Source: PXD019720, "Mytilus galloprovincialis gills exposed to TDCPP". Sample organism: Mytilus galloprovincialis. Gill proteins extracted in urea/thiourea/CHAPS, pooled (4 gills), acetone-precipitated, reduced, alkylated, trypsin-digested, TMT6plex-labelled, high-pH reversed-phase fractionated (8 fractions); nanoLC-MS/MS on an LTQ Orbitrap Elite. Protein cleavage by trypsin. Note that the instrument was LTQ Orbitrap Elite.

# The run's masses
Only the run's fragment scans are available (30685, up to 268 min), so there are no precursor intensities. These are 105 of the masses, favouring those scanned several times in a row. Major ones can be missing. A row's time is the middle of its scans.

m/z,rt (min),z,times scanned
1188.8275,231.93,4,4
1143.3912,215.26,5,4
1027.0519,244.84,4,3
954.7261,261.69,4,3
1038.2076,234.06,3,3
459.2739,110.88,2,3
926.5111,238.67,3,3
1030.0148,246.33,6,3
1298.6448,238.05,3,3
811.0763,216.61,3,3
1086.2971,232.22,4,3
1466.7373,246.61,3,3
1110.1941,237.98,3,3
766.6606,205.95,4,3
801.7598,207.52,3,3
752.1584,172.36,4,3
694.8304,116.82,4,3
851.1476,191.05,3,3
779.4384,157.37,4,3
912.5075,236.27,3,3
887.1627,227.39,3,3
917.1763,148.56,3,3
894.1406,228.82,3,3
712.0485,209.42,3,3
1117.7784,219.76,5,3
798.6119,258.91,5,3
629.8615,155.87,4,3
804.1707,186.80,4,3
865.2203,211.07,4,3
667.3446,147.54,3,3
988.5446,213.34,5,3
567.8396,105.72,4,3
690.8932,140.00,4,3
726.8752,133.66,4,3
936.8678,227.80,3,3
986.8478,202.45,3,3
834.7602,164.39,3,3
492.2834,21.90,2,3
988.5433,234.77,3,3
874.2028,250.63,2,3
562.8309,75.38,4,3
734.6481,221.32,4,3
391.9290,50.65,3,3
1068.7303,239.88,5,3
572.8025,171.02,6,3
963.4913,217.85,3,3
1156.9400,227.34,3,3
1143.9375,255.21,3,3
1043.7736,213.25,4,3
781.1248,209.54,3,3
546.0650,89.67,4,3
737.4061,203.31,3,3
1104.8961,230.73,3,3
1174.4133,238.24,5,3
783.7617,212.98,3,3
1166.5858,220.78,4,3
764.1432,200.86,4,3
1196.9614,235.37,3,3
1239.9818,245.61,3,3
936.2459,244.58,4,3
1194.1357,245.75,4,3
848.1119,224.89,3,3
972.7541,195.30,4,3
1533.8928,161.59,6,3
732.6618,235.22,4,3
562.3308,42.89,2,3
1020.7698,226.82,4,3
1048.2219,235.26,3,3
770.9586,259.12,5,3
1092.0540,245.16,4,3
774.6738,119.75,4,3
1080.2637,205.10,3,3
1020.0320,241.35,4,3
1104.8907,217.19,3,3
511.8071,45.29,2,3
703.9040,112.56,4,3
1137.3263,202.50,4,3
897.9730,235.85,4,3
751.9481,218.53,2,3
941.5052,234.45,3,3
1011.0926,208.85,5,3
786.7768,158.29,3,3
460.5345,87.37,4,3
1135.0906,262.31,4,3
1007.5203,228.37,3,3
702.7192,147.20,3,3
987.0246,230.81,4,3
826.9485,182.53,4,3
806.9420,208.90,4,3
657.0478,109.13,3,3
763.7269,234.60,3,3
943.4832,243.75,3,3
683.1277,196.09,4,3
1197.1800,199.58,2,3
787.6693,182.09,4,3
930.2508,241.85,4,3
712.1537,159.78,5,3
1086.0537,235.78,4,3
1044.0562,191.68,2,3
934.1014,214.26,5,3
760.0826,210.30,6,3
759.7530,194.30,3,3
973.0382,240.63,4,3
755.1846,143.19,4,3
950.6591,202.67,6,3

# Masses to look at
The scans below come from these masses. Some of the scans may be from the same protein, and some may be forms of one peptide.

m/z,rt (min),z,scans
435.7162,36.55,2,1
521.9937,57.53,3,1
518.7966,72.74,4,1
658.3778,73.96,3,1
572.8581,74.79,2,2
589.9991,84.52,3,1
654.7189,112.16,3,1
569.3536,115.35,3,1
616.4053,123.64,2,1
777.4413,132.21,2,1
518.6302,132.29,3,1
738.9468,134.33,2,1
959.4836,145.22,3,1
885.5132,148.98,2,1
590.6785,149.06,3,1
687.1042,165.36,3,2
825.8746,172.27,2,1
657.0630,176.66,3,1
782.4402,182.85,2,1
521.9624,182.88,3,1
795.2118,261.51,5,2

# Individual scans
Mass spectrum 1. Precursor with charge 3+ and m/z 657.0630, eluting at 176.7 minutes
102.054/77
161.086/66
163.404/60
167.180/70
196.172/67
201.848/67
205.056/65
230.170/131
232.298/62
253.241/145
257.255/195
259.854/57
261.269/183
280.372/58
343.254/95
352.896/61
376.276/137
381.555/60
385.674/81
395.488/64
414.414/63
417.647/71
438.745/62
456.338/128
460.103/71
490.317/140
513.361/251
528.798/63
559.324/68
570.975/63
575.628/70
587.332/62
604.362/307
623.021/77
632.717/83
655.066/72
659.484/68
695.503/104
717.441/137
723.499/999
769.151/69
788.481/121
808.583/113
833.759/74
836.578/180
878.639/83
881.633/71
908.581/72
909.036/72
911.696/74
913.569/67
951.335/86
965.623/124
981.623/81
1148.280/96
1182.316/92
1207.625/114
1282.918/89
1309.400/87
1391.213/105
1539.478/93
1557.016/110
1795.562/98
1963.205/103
Annotation: 376.28 = y(1) +K(tmt); 490.32 = y(2) +N; 604.36 = y(3) +N; 717.44 = y(4) +I; 788.48 = y(5) +A; 343.25 = b(1) +(tmt)-L; 456.34 = b(2) +L; 513.36 = b(3) +G; 723.50 = b(5) +PL; 836.58 = b(6) +L; 965.62 = b(7) +E; 587.33 = y(3)-17; 695.50 = a(5); 808.58 = a(6); 102.05 = imm E; 230.17 = cleaved tag
Suggested sequence: (tmt)-LLGPLLESEAINNK(tmt)
Assignment confidence: 0.99
Other contenders: n/a
From: Maestro heat-like repeat-containing protein family member 1 (MGAL_10B034586, A0A8B6GHN6)

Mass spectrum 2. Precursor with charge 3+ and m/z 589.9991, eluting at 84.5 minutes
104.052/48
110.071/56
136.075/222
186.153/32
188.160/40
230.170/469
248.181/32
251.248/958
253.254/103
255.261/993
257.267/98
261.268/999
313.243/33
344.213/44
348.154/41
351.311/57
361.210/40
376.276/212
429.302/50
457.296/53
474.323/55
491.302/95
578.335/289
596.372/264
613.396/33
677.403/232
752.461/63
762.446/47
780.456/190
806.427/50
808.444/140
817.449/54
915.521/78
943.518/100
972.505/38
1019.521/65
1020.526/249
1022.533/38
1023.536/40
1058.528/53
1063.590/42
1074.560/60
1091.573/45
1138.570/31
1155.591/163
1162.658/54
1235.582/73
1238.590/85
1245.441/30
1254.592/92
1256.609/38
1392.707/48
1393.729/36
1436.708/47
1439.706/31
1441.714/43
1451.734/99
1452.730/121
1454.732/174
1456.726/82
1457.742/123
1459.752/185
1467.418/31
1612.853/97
Annotation: 376.28 = y(1) +K(tmt); 491.30 = y(2) +D; 578.34 = y(3) +S; 677.40 = y(4) +V; 808.44 = y(5) +M; 1058.53 = y(7) +SY; 1155.59 = y(8) +P; 344.21 = b(2) +(tmt)-GG; 457.30 = b(3) +I; 613.40 = b(4) +R; 1091.57 = b(8); 1392.71 = b(11) +VSD; 1138.57 = y(8)-17; 596.37 = b(4)-17; 780.46 = b(6)-17; 943.52 = b(7)-17; 1074.56 = b(8)-17; 429.30 = a(3); 1063.59 = a(8); 348.15 = int(PSY); 104.05 = imm M; 136.08 = imm Y; 230.17 = cleaved tag
Suggested sequence: (tmt)-GGIRPSYMVSDK(tmt)
Assignment confidence: 0.99
Other contenders: n/a
From: Trichohyalin-plectin-homology domain-containing protein (MGAL_10B032297, A0A8B6CA14)

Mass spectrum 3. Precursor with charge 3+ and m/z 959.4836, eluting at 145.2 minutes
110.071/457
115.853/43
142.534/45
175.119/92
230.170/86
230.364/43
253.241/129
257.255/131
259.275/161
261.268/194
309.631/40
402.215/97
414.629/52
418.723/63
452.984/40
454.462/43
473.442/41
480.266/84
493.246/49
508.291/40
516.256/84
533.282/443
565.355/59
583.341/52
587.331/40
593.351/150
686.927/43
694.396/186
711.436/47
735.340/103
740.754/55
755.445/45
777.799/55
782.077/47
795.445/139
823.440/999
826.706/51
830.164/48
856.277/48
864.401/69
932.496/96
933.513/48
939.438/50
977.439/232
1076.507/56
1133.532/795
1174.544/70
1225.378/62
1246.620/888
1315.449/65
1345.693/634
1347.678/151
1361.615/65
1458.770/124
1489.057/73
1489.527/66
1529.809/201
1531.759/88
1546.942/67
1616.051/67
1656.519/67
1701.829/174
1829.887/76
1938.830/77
Annotation: 175.12 = y(1) +R; 533.28 = y(4) +NPF; 735.34 = y(6) +SD; 977.44 = y(8) +NQ; 1076.51 = y(9) +V; 1133.53 = y(10) +G; 1246.62 = y(11) +I; 1345.69 = y(12) +V; 1458.77 = y(13) +L; 1529.81 = y(14) +A; 480.27 = b(2) +(tmt)-SY; 593.35 = b(3) +I; 694.40 = b(4) +T; 823.44 = b(5) +E; 1531.76 = b(12); 402.22 = y(3)-17; 516.26 = y(4)-17; 565.36 = a(3); 795.45 = a(5); 110.07 = imm H; 230.17 = cleaved tag
Suggested sequence: (tmt)-SYITEHSQGDALVIGVNQSDNPFR
Assignment confidence: 0.99
Other contenders: n/a
From: Guanine nucleotide-binding protein subunit gamma (MGAL_10B071212, A0A8B6FG57)

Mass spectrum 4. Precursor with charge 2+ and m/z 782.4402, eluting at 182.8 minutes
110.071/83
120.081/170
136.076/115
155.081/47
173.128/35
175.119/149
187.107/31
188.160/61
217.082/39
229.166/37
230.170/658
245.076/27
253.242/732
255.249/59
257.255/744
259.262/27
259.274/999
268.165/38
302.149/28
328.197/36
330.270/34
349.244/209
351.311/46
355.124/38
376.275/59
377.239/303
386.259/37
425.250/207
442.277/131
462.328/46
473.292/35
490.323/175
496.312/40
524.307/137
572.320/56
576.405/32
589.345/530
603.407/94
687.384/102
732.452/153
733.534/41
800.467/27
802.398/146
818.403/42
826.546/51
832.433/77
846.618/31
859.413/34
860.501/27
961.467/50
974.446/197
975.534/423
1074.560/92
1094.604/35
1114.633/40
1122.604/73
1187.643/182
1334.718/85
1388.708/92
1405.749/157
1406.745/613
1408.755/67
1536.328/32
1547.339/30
Annotation: 175.12 = y(1) +R; 442.28 = y(4) +PGI; 589.35 = y(5) +F; 832.43 = y(7) +QD; 961.47 = y(8) +E; 1074.56 = y(9) +L; 1187.64 = y(10) +L; 377.24 = b(1) +(tmt)-F; 490.32 = b(2) +L; 603.41 = b(3) +L; 732.45 = b(4) +E; 860.50 = b(5) +Q; 975.53 = b(6) +D; 1122.60 = b(7) +F; 328.20 = y(3)-17; 425.25 = y(4)-17; 572.32 = y(5)-17; 349.24 = a(1); 462.33 = a(2); 1094.60 = a(7); 268.17 = int(PGI); 302.15 = int(FPG); 120.08 = imm F; 230.17 = cleaved tag
Suggested sequence: (tmt)-FLLEQDFPGIR
Assignment confidence: 0.99
Other contenders: n/a
From: EH domain-containing protein 1 (MGAL_10B084534, A0A8B6D865)

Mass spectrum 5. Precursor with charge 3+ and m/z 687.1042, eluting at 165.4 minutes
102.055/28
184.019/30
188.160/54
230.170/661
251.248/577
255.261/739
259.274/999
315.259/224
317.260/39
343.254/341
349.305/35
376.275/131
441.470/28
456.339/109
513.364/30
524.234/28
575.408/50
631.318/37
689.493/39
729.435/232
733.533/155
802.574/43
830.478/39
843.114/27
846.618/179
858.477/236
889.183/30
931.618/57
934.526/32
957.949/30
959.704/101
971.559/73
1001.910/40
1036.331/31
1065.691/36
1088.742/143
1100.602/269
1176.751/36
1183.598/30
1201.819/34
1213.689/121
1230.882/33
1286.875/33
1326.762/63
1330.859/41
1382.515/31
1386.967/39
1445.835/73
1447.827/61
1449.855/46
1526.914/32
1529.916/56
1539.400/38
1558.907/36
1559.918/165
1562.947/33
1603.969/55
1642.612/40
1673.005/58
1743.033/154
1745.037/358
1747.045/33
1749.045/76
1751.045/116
Annotation: 376.28 = y(1) +K(tmt); 733.53 = y(2) +K(tmt); 846.62 = y(3) +L; 959.70 = y(4) +L; 1088.74 = y(5) +E; 1201.82 = y(6) +L; 1330.86 = y(7) +E; 1603.97 = y(10) +GTD; 343.25 = b(1) +(tmt)-L; 456.34 = b(2) +I; 513.36 = b(3) +G; 729.44 = b(5) +TD; 858.48 = b(6) +E; 971.56 = b(7) +L; 1100.60 = b(8) +E; 1213.69 = b(9) +L; 1326.76 = b(10) +L; 1529.92 = y(9)-17; 315.26 = a(1); 830.48 = a(6); 102.06 = imm E; 230.17 = cleaved tag
Suggested sequence: (tmt)-LIGTDELELLK(tmt)K(tmt)
Assignment confidence: 0.99
Other contenders: n/a
From: Uncharacterized protein (MGAL_10B005902, A0A8B6GYD3)

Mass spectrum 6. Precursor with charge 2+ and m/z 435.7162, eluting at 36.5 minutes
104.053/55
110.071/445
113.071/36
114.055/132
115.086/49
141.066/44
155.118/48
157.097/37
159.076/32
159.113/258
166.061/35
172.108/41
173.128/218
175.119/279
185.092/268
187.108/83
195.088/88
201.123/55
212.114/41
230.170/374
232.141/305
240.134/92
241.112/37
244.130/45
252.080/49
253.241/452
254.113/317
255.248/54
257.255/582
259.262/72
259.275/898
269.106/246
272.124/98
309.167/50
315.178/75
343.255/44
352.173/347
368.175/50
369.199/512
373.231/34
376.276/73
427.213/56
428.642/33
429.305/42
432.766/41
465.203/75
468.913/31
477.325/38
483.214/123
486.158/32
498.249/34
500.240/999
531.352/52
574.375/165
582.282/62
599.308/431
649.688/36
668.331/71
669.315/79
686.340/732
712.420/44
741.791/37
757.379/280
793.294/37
Annotation: 175.12 = y(1) +R; 232.14 = y(2) +G; 369.20 = y(3) +H; 500.24 = y(4) +M; 599.31 = y(5) +V; 686.34 = y(6) +S; 757.38 = y(7) +A; 114.06 = b(1) +(ac)-A; 185.09 = b(2) +A; 272.12 = b(3) +S; 352.17 = y(3)-17; 483.21 = y(4)-17; 582.28 = y(5)-17; 668.33 = y(6)-18; 669.32 = y(6)-17; 254.11 = b(3)-18; 157.10 = a(2); 244.13 = a(3); 141.07 = int(AS-18); 159.08 = int(AS); 159.11 = int(SV-28); 187.11 = int(SV); 195.09 = int(HG); 241.11 = int(MH-28); 269.11 = int(MH); 368.18 = int(VMH); 104.05 = imm M; 110.07 = imm H
Suggested sequence: (ac)-AASVMHGR
Assignment confidence: 0.99
Other contenders: n/a
From: Trichohyalin-plectin-homology domain-containing protein (MGAL_10B032297, A0A8B6CA14)

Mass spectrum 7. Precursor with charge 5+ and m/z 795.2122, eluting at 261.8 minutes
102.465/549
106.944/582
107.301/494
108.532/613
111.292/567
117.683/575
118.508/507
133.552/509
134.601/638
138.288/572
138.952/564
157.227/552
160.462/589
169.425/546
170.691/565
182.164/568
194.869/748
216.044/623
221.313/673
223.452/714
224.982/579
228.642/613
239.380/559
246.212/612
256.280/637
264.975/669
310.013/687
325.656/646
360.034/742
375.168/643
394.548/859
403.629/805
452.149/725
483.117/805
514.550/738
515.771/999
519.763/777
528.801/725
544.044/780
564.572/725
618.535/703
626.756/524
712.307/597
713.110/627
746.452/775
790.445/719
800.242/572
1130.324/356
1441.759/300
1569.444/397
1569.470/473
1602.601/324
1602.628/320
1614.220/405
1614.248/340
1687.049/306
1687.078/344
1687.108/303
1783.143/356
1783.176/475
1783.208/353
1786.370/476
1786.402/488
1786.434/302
Annotation: nothing assigned
Suggested sequence: none found

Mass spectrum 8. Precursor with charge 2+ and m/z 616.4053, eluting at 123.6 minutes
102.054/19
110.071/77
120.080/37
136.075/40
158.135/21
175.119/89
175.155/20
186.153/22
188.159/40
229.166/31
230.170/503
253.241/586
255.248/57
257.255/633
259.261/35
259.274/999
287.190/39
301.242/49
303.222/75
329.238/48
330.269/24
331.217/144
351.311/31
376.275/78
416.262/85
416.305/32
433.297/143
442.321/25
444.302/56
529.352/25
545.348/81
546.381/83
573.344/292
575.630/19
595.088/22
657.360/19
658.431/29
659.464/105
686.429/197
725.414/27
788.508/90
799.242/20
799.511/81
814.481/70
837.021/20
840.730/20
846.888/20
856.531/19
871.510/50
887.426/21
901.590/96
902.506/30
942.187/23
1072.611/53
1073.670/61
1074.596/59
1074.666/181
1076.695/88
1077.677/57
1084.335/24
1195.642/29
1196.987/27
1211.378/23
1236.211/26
Annotation: 376.28 = y(1) +K(tmt); 433.30 = y(2) +G; 546.38 = y(3) +I; 659.46 = y(4) +L; 788.51 = y(5) +E; 901.59 = y(6) +I; 331.22 = b(1) +(tmt)-T; 444.30 = b(2) +I; 573.34 = b(3) +E; 686.43 = b(4) +L; 799.51 = b(5) +I; 856.53 = b(6) +G; 529.35 = y(3)-17; 303.22 = a(1); 416.31 = a(2); 545.35 = a(3); 658.43 = a(4); 102.05 = imm E; 230.17 = cleaved tag
Suggested sequence: (tmt)-TIELIGK(tmt)
Assignment confidence: 0.95
Other contenders: n/a
From: Maestro heat-like repeat-containing protein family member 1 (MGAL_10B034586, A0A8B6GHN6)

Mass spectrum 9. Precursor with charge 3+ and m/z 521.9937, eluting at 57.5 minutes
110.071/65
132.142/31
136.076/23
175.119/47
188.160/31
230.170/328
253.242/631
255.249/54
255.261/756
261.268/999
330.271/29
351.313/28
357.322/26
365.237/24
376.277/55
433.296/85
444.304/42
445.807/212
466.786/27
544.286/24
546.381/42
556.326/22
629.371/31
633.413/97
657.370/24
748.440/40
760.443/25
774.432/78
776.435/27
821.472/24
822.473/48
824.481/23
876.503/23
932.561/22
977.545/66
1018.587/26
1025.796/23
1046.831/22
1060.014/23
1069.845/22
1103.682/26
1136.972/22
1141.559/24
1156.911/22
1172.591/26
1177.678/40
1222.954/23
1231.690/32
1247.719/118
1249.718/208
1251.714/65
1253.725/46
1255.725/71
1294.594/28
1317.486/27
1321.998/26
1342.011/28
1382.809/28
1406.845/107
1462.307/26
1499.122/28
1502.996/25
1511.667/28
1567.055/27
Annotation: 376.28 = y(1) +K(tmt); 433.30 = y(2) +G; 546.38 = y(3) +L; 633.41 = y(4) +S; 748.44 = y(5) +D; 876.50 = y(6) +Q; 977.55 = y(7) +T; 1018.59 = b(5); 230.17 = cleaved tag
Suggested sequence: (tmt)-K(tmt)TQDSLGK(tmt)
Assignment confidence: 0.90
Other contenders: n/a
From: TRAF3-interacting protein 1 (MGAL_10B015302, A0A8B6DSC2)

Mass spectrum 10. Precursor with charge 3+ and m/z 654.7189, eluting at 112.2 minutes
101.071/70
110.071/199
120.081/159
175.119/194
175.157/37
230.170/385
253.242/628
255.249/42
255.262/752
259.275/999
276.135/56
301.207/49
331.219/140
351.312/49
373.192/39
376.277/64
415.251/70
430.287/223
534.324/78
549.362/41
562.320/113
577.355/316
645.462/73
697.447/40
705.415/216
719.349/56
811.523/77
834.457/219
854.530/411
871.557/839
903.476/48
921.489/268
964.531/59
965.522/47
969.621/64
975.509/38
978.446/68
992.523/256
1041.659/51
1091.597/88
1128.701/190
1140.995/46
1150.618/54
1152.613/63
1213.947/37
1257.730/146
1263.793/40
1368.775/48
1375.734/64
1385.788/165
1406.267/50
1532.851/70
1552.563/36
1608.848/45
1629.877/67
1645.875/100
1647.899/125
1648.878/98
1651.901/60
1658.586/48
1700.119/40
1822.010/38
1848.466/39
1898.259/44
Annotation: 175.12 = y(1) +R; 645.46 = y(3) +IK(tmt); 871.56 = y(5) +PE; 1041.66 = y(7) +AV; 1128.70 = y(8) +S; 1257.73 = y(9) +E; 1385.79 = y(10) +Q; 1532.85 = y(11) +F; 331.22 = b(1) +(tmt)-T; 430.29 = b(2) +V; 577.36 = b(3) +F; 705.42 = b(4) +Q; 834.46 = b(5) +E; 921.49 = b(6) +S; 992.52 = b(7) +A; 1091.60 = b(8) +V; 854.53 = y(5)-17; 1368.78 = y(10)-17; 903.48 = b(6)-18; 975.51 = b(7)-17; 549.36 = a(3); 964.53 = a(7); 276.14 = int(FQ); 697.45 = int(PEIK(tmt)); 101.07 = imm Q; 120.08 = imm F; 230.17 = cleaved tag
Suggested sequence: (tmt)-TVFQESAVPEIK(tmt)R
Assignment confidence: 0.99
Other contenders: n/a
From: Uncharacterized protein (MGAL_10B005902, A0A8B6GYD3)

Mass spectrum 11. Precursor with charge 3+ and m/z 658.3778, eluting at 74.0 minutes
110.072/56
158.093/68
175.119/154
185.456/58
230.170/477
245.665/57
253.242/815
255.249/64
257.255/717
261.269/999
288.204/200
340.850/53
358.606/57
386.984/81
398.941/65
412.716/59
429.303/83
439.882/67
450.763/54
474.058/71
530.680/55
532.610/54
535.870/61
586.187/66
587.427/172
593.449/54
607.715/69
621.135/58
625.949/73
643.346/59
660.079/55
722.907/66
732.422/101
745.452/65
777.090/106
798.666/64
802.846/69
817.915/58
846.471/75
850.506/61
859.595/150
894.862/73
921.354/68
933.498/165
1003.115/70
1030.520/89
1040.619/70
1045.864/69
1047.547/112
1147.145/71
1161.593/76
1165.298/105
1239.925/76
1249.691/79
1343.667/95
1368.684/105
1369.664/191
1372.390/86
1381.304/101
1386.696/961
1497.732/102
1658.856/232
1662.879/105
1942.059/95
Annotation: 175.12 = y(1) +R; 288.20 = y(2) +L; 732.42 = y(6); 846.47 = y(7) +N; 933.50 = y(8) +S; 1047.55 = y(9) +N; 1161.59 = y(10) +N; 1386.70 = y(13) +PGA; 587.43 = b(1) +(tmt)-K(tmt); 1040.62 = b(6); 158.09 = y(1)-17; 1030.52 = y(9)-17; 1368.68 = y(13)-18; 1369.66 = y(13)-17; 230.17 = cleaved tag
Suggested sequence: (tmt)-K(tmt)PGANNSNTTLELR
Assignment confidence: 0.99
Other contenders: n/a
From: RNA-binding protein 26 (MGAL_10B011535, A0A8B6BI45)

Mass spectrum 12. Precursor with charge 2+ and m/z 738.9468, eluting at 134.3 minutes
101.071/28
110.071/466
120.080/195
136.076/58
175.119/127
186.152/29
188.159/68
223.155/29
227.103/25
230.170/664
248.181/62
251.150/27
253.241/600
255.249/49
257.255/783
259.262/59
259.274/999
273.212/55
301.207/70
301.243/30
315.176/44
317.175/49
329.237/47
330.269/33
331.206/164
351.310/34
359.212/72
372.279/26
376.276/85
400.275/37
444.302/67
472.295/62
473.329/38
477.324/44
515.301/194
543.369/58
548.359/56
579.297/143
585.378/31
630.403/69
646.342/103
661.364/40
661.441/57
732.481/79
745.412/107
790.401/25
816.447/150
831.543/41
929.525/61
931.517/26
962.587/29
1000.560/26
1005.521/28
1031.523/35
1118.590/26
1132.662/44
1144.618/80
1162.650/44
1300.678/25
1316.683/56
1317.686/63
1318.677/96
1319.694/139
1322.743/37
Annotation: 376.28 = y(1) +K(tmt); 477.32 = y(2) +T; 548.36 = y(3) +A; 661.44 = y(4) +I; 732.48 = y(5) +A; 831.54 = y(6) +V; 962.59 = y(7) +M; 301.21 = b(1) +(tmt)-A; 400.28 = b(2) +V; 515.30 = b(3) +D; 646.34 = b(4) +M; 745.41 = b(5) +V; 816.45 = b(6) +A; 929.53 = b(7) +I; 1000.56 = b(8) +A; 273.21 = a(1); 372.28 = a(2); 230.17 = cleaved tag
Suggested sequence: (tmt)-AVDMVAIATK(tmt)
Assignment confidence: 0.99
Other contenders: n/a
From: TRAF3-interacting protein 1 (MGAL_10B015302, A0A8B6DSC2)
Probable co-eluting peptide: (tmt)-FSDK(tmt)PEMQFHLTDYTDK(tmt)QEAASAVSR [z=5] - 175.12 = y(1); 579.30 = b(3); 661.36 = y(7); 790.40 = y(8); 1162.65 = b(6)

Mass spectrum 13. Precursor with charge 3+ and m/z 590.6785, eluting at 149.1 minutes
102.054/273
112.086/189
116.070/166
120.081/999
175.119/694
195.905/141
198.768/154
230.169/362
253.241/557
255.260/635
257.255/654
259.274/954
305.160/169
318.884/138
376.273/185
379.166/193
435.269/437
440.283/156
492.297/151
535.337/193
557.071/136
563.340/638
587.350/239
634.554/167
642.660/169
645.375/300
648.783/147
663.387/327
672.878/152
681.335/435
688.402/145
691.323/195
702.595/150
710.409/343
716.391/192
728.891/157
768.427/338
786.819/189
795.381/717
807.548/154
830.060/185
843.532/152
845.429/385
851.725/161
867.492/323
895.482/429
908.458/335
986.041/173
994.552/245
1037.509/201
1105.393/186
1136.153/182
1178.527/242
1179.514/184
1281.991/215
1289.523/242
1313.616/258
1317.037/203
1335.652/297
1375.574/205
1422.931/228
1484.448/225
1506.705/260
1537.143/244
Annotation: 376.27 = y(1) +K(tmt); 663.39 = y(4) +EGT; 492.30 = b(2) +(tmt)-YV; 563.34 = b(3) +A; 710.41 = b(4) +F; 895.48 = b(6) +GQ; 994.55 = b(7) +V; 645.38 = y(4)-18; 535.34 = a(3); 867.49 = a(6); 102.05 = imm E; 120.08 = imm F; 230.17 = cleaved tag
Suggested sequence: (tmt)-YVAFGQVIEGTK(tmt)
Assignment confidence: 0.99
Other contenders: n/a
From: Peptidyl-prolyl cis-trans isomerase-like 6 (MGAL_10B087508, A0A8B6E5K7)
Probable co-eluting peptide: (tmt)-ARFEELNMDLFR [z=3] - 175.12 = y(1); 435.27 = y(3); 681.34 = y(5); 795.38 = y(6); 908.46 = y(7); 1037.51 = y(8); 1313.62 = y(10); 1335.65 = b(9)

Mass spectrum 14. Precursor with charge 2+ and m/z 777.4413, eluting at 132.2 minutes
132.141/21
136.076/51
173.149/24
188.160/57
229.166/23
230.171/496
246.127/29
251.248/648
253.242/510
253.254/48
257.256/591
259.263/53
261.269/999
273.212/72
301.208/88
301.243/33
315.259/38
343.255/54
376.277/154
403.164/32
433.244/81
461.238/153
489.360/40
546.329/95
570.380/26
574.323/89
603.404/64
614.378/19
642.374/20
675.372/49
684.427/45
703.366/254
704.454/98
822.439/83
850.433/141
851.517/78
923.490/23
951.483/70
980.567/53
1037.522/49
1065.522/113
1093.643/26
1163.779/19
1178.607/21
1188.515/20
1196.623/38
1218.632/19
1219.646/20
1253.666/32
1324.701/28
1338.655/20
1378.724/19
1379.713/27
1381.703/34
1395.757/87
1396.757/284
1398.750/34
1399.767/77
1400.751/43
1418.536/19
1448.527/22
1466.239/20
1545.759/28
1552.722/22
Annotation: 376.28 = y(1) +K(tmt); 489.36 = y(2) +L; 603.40 = y(3) +N; 704.45 = y(4) +T; 851.52 = y(5) +F; 980.57 = y(6) +E; 1093.64 = y(7) +I; 1253.67 = y(8) +C(cam); 301.21 = b(1) +(tmt)-A; 461.24 = b(2) +C(cam); 574.32 = b(3) +I; 703.37 = b(4) +E; 850.43 = b(5) +F; 951.48 = b(6) +T; 1065.52 = b(7) +N; 1178.61 = b(8) +L; 273.21 = a(1); 433.24 = a(2); 546.33 = a(3); 675.37 = a(4); 822.44 = a(5); 923.49 = a(6); 403.16 = int(C(cam)IE); 230.17 = cleaved tag
Suggested sequence: (tmt)-AC(cam)IEFTNLK(tmt)
Assignment confidence: 0.99
Other contenders: n/a
From: DUF4773 domain-containing protein (MGAL_10B088276, A0A8B6BMP2)

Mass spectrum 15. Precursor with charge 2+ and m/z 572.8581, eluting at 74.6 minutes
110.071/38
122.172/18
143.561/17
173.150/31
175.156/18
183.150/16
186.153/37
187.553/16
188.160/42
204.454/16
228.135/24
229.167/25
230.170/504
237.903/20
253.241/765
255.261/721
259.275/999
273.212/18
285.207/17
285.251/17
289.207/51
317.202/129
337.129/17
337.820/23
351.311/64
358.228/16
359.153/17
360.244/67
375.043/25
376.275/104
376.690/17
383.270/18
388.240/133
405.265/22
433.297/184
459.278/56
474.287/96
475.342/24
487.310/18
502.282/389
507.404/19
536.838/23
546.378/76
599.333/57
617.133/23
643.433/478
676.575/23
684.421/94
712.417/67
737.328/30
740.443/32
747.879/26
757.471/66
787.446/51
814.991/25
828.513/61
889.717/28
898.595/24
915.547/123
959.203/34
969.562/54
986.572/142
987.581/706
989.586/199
Annotation: 376.28 = y(1) +K(tmt); 433.30 = y(2) +G; 546.38 = y(3) +L; 643.43 = y(4) +P; 757.47 = y(5) +N; 828.51 = y(6) +A; 317.20 = b(1) +(tmt)-S; 388.24 = b(2) +A; 502.28 = b(3) +N; 599.33 = b(4) +P; 712.42 = b(5) +L; 740.44 = y(5)-17; 289.21 = a(1); 360.24 = a(2); 474.29 = a(3); 684.42 = a(5); 230.17 = cleaved tag
Suggested sequence: (tmt)-SANPLGK(tmt)
Assignment confidence: 0.99
Other contenders: n/a
From: TRAF3-interacting protein 1 (MGAL_10B015302, A0A8B6DSC2)

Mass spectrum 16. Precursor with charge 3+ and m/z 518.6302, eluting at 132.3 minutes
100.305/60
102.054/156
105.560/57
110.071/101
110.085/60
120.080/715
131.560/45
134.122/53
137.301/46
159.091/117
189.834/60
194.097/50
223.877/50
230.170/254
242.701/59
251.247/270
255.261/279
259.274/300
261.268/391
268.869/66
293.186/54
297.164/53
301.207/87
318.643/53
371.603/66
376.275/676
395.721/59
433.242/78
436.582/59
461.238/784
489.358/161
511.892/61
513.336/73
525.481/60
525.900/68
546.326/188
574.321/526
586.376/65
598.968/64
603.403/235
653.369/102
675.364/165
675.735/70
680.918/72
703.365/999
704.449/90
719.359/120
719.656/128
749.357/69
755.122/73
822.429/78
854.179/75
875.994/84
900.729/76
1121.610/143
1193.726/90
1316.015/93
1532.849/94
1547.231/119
Same neutral mass as scan 14, in a different charge state and at about the same time. Shared peaks include that scan's b(1), b(2), b(3), b(4), y(1), y(2), y(3) and y(4).
Annotation: 376.28 = y(1) +K(tmt); 489.36 = y(2) +L; 603.40 = y(3) +N; 704.45 = y(4) +T; 301.21 = b(1) +(tmt)-A; 461.24 = b(2) +C(cam); 574.32 = b(3) +I; 703.37 = b(4) +E; 586.38 = y(3)-17; 433.24 = a(2); 546.33 = a(3); 675.36 = a(4); 102.05 = imm E; 120.08 = imm F; 230.17 = cleaved tag
Suggested sequence: (tmt)-AC(cam)IEFTNLK(tmt)
Assignment confidence: 0.99
Other contenders: n/a
From: DUF4773 domain-containing protein (MGAL_10B088276, A0A8B6BMP2)

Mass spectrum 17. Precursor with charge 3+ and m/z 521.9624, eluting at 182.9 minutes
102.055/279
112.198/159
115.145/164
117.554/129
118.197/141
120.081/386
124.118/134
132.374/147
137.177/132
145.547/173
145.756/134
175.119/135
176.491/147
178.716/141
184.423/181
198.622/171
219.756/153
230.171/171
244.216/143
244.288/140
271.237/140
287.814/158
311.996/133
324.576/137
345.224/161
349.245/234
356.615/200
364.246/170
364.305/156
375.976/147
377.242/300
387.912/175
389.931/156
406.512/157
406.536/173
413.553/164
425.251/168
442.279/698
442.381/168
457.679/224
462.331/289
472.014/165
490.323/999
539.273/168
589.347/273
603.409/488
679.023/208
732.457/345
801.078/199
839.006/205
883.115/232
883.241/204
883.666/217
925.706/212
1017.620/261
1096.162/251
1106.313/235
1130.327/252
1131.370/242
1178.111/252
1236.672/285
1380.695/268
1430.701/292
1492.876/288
Same neutral mass as scan 4, at another charge and at about the same time. Shared peaks include that scan's b(1), b(2), b(3), b(4), y(1), y(4) and y(5).
Annotation: 175.12 = y(1) +R; 345.22 = y(3) +GI; 442.28 = y(4) +P; 589.35 = y(5) +F; 377.24 = b(1) +(tmt)-F; 490.32 = b(2) +L; 603.41 = b(3) +L; 732.46 = b(4) +E; 425.25 = y(4)-17; 349.25 = a(1); 462.33 = a(2); 102.06 = imm E; 120.08 = imm F; 230.17 = cleaved tag
Suggested sequence: (tmt)-FLLEQDFPGIR
Assignment confidence: 0.99
Other contenders: n/a
From: EH domain-containing protein 1 (MGAL_10B084534, A0A8B6D865)

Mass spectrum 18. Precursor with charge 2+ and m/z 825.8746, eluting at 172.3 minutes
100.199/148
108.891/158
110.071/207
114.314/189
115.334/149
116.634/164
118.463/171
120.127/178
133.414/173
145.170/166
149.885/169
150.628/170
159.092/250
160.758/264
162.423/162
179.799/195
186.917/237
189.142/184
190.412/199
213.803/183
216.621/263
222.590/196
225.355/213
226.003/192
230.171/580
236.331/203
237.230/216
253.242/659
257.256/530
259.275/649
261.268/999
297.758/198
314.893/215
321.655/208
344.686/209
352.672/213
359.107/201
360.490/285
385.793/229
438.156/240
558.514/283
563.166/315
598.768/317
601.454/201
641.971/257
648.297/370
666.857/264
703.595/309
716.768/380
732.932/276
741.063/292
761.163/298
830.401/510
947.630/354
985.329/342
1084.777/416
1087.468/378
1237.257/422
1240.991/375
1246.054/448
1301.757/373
Annotation: nothing assigned
Suggested sequence: not identified

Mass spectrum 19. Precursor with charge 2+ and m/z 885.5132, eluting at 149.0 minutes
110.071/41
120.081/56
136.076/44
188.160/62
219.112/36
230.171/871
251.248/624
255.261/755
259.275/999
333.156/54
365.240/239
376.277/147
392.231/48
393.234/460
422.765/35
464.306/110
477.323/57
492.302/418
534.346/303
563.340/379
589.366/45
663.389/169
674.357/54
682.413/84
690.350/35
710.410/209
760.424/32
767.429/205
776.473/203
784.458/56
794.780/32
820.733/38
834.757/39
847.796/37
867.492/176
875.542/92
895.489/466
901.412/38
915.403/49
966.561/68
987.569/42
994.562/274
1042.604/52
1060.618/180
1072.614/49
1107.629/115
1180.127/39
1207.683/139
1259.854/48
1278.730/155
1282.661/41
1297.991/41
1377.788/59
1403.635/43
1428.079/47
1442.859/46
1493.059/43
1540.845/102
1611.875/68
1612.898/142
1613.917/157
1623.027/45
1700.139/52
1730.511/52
Same neutral mass as scan 13, in a different charge state and at about the same time. The peaks in common include that scan's b(2), b(3), b(4), b(6), b(7), y(1) and y(4).
Annotation: 376.28 = y(1) +K(tmt); 477.32 = y(2) +T; 534.35 = y(3) +G; 663.39 = y(4) +E; 776.47 = y(5) +I; 875.54 = y(6) +V; 1060.62 = y(8) +GQ; 1207.68 = y(9) +F; 1278.73 = y(10) +A; 1377.79 = y(11) +V; 393.23 = b(1) +(tmt)-Y; 492.30 = b(2) +V; 563.34 = b(3) +A; 710.41 = b(4) +F; 767.43 = b(5) +G; 895.49 = b(6) +Q; 994.56 = b(7) +V; 1042.60 = y(8)-18; 365.24 = a(1); 464.31 = a(2); 682.41 = a(4); 867.49 = a(6); 966.56 = a(7); 219.11 = int(AF); 333.16 = int(FGQ); 120.08 = imm F; 136.08 = imm Y; 230.17 = cleaved tag
Suggested sequence: (tmt)-YVAFGQVIEGTK(tmt)
Assignment confidence: 0.99
Other contenders: n/a
From: Peptidyl-prolyl cis-trans isomerase-like 6 (MGAL_10B087508, A0A8B6E5K7)

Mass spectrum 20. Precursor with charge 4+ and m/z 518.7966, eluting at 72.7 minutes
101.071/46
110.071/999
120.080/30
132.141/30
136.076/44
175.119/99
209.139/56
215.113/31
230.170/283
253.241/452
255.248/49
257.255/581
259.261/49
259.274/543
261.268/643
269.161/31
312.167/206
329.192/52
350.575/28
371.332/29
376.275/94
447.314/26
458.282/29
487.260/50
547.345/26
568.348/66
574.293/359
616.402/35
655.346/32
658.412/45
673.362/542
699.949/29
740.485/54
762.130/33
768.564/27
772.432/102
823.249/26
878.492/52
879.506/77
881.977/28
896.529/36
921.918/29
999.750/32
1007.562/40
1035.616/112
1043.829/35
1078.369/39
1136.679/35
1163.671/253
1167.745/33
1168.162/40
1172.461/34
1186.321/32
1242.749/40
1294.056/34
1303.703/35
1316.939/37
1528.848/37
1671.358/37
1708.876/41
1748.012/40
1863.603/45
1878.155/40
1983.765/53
Annotation: 175.12 = y(1) +R; 329.19 = y(3) +PG; 487.26 = y(5) +GT; 574.29 = y(6) +S; 673.36 = y(7) +V; 772.43 = y(8) +V; 1035.62 = b(5); 1163.67 = b(6) +Q; 215.11 = y(2)-17; 312.17 = y(3)-17; 655.35 = y(7)-18; 101.07 = imm Q; 110.07 = imm H; 136.08 = imm Y; 230.17 = cleaved tag
Suggested sequence: (tmt)-K(tmt)LDYGQHVVSGTPGR
Assignment confidence: 0.99
Other contenders: n/a
From: RNA helicase (MGAL_10B070386, A0A8B6CGZ2)

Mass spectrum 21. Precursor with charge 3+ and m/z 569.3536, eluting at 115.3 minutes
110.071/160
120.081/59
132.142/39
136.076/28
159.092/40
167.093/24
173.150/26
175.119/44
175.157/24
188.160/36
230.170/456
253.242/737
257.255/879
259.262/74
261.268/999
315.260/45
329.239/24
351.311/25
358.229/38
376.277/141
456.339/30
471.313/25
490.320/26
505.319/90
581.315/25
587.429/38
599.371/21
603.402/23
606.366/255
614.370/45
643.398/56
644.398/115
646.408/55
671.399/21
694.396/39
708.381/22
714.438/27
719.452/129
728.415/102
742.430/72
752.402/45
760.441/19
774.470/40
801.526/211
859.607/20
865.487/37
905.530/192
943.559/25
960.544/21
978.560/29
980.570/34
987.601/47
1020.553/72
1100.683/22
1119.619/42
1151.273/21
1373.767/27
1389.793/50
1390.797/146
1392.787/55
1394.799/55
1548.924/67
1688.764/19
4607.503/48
Annotation: 376.28 = y(1) +K(tmt); 505.32 = y(2) +E; 606.37 = y(3) +T; 719.45 = y(4) +L; 905.53 = y(5) +W; 1020.55 = y(6) +D; 1119.62 = y(7) +V; 587.43 = b(1) +(tmt)-K(tmt); 801.53 = b(3) +VD; 987.60 = b(4) +W; 1100.68 = b(5) +L; 159.09 = imm W; 230.17 = cleaved tag
Suggested sequence: (tmt)-K(tmt)VDWLTEK(tmt)
Assignment confidence: 0.99
Other contenders: n/a
From: RNA helicase (MGAL_10B070386, A0A8B6CGZ2)

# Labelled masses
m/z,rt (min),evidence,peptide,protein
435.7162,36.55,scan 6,(ac)-AASVMHGR,Trichohyalin-plectin-homology domain-containing protein (A0A8B6CA14)
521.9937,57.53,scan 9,(tmt)-K(tmt)TQDSLGK(tmt),TRAF3-interacting protein 1 (A0A8B6DSC2)
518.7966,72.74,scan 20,(tmt)-K(tmt)LDYGQHVVSGTPGR,RNA helicase (A0A8B6CGZ2)
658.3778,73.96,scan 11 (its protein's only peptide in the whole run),(tmt)-K(tmt)PGANNSNTTLELR,RNA-binding protein 26 (A0A8B6BI45) (rests on one peptide)
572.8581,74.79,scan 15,(tmt)-SANPLGK(tmt),TRAF3-interacting protein 1 (A0A8B6DSC2)
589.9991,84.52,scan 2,(tmt)-GGIRPSYMVSDK(tmt),Trichohyalin-plectin-homology domain-containing protein (A0A8B6CA14)
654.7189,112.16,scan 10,(tmt)-TVFQESAVPEIK(tmt)R,Uncharacterized protein (A0A8B6GYD3)
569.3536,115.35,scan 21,(tmt)-K(tmt)VDWLTEK(tmt),RNA helicase (A0A8B6CGZ2)
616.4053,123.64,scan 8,(tmt)-TIELIGK(tmt),Maestro heat-like repeat-containing protein family member 1 (A0A8B6GHN6)
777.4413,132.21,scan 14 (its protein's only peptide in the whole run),(tmt)-AC(cam)IEFTNLK(tmt),DUF4773 domain-containing protein (A0A8B6BMP2) (rests on one peptide)
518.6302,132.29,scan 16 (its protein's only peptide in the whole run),(tmt)-AC(cam)IEFTNLK(tmt),DUF4773 domain-containing protein (A0A8B6BMP2) (rests on one peptide)
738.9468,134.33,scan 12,(tmt)-AVDMVAIATK(tmt),TRAF3-interacting protein 1 (A0A8B6DSC2)
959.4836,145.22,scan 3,(tmt)-SYITEHSQGDALVIGVNQSDNPFR,Guanine nucleotide-binding protein subunit gamma (A0A8B6FG57)
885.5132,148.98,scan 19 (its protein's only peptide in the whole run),(tmt)-YVAFGQVIEGTK(tmt),Peptidyl-prolyl cis-trans isomerase-like 6 (A0A8B6E5K7) (rests on one peptide)
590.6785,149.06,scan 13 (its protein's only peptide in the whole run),(tmt)-YVAFGQVIEGTK(tmt),Peptidyl-prolyl cis-trans isomerase-like 6 (A0A8B6E5K7) (rests on one peptide)
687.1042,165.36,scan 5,(tmt)-LIGTDELELLK(tmt)K(tmt),Uncharacterized protein (A0A8B6GYD3)
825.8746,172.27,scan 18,unlabelled,-
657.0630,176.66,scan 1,(tmt)-LLGPLLESEAINNK(tmt),Maestro heat-like repeat-containing protein family member 1 (A0A8B6GHN6)
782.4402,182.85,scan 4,(tmt)-FLLEQDFPGIR,EH domain-containing protein 1 (A0A8B6D865)
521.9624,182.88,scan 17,(tmt)-FLLEQDFPGIR,EH domain-containing protein 1 (A0A8B6D865)
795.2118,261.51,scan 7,unlabelled,-

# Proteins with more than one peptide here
- Scans 1 and 8: 2 peptides of Maestro heat-like repeat-containing protein family member 1 (MGAL_10B034586, A0A8B6GHN6). These scans cover residues 408-414 and 1150-1163 of its 1270 residues.
- Scans 2 and 6: 2 peptides of Trichohyalin-plectin-homology domain-containing protein (MGAL_10B032297, A0A8B6CA14). These scans cover residues 2-9 and 507-518 of its 552 residues.
- Scans 5 and 10: 2 peptides of Uncharacterized protein (MGAL_10B005902, A0A8B6GYD3). These scans cover residues 963-987 of its 997 residues.
- Scans 9, 12 and 15: 3 peptides of TRAF3-interacting protein 1 (MGAL_10B015302, A0A8B6DSC2). These scans cover residues 10-17, 78-87 and 658-664 of its 750 residues.
- Scans 20 and 21: 2 peptides of RNA helicase (MGAL_10B070386, A0A8B6CGZ2). These scans cover residues 140-154 and 277-284 of its 399 residues.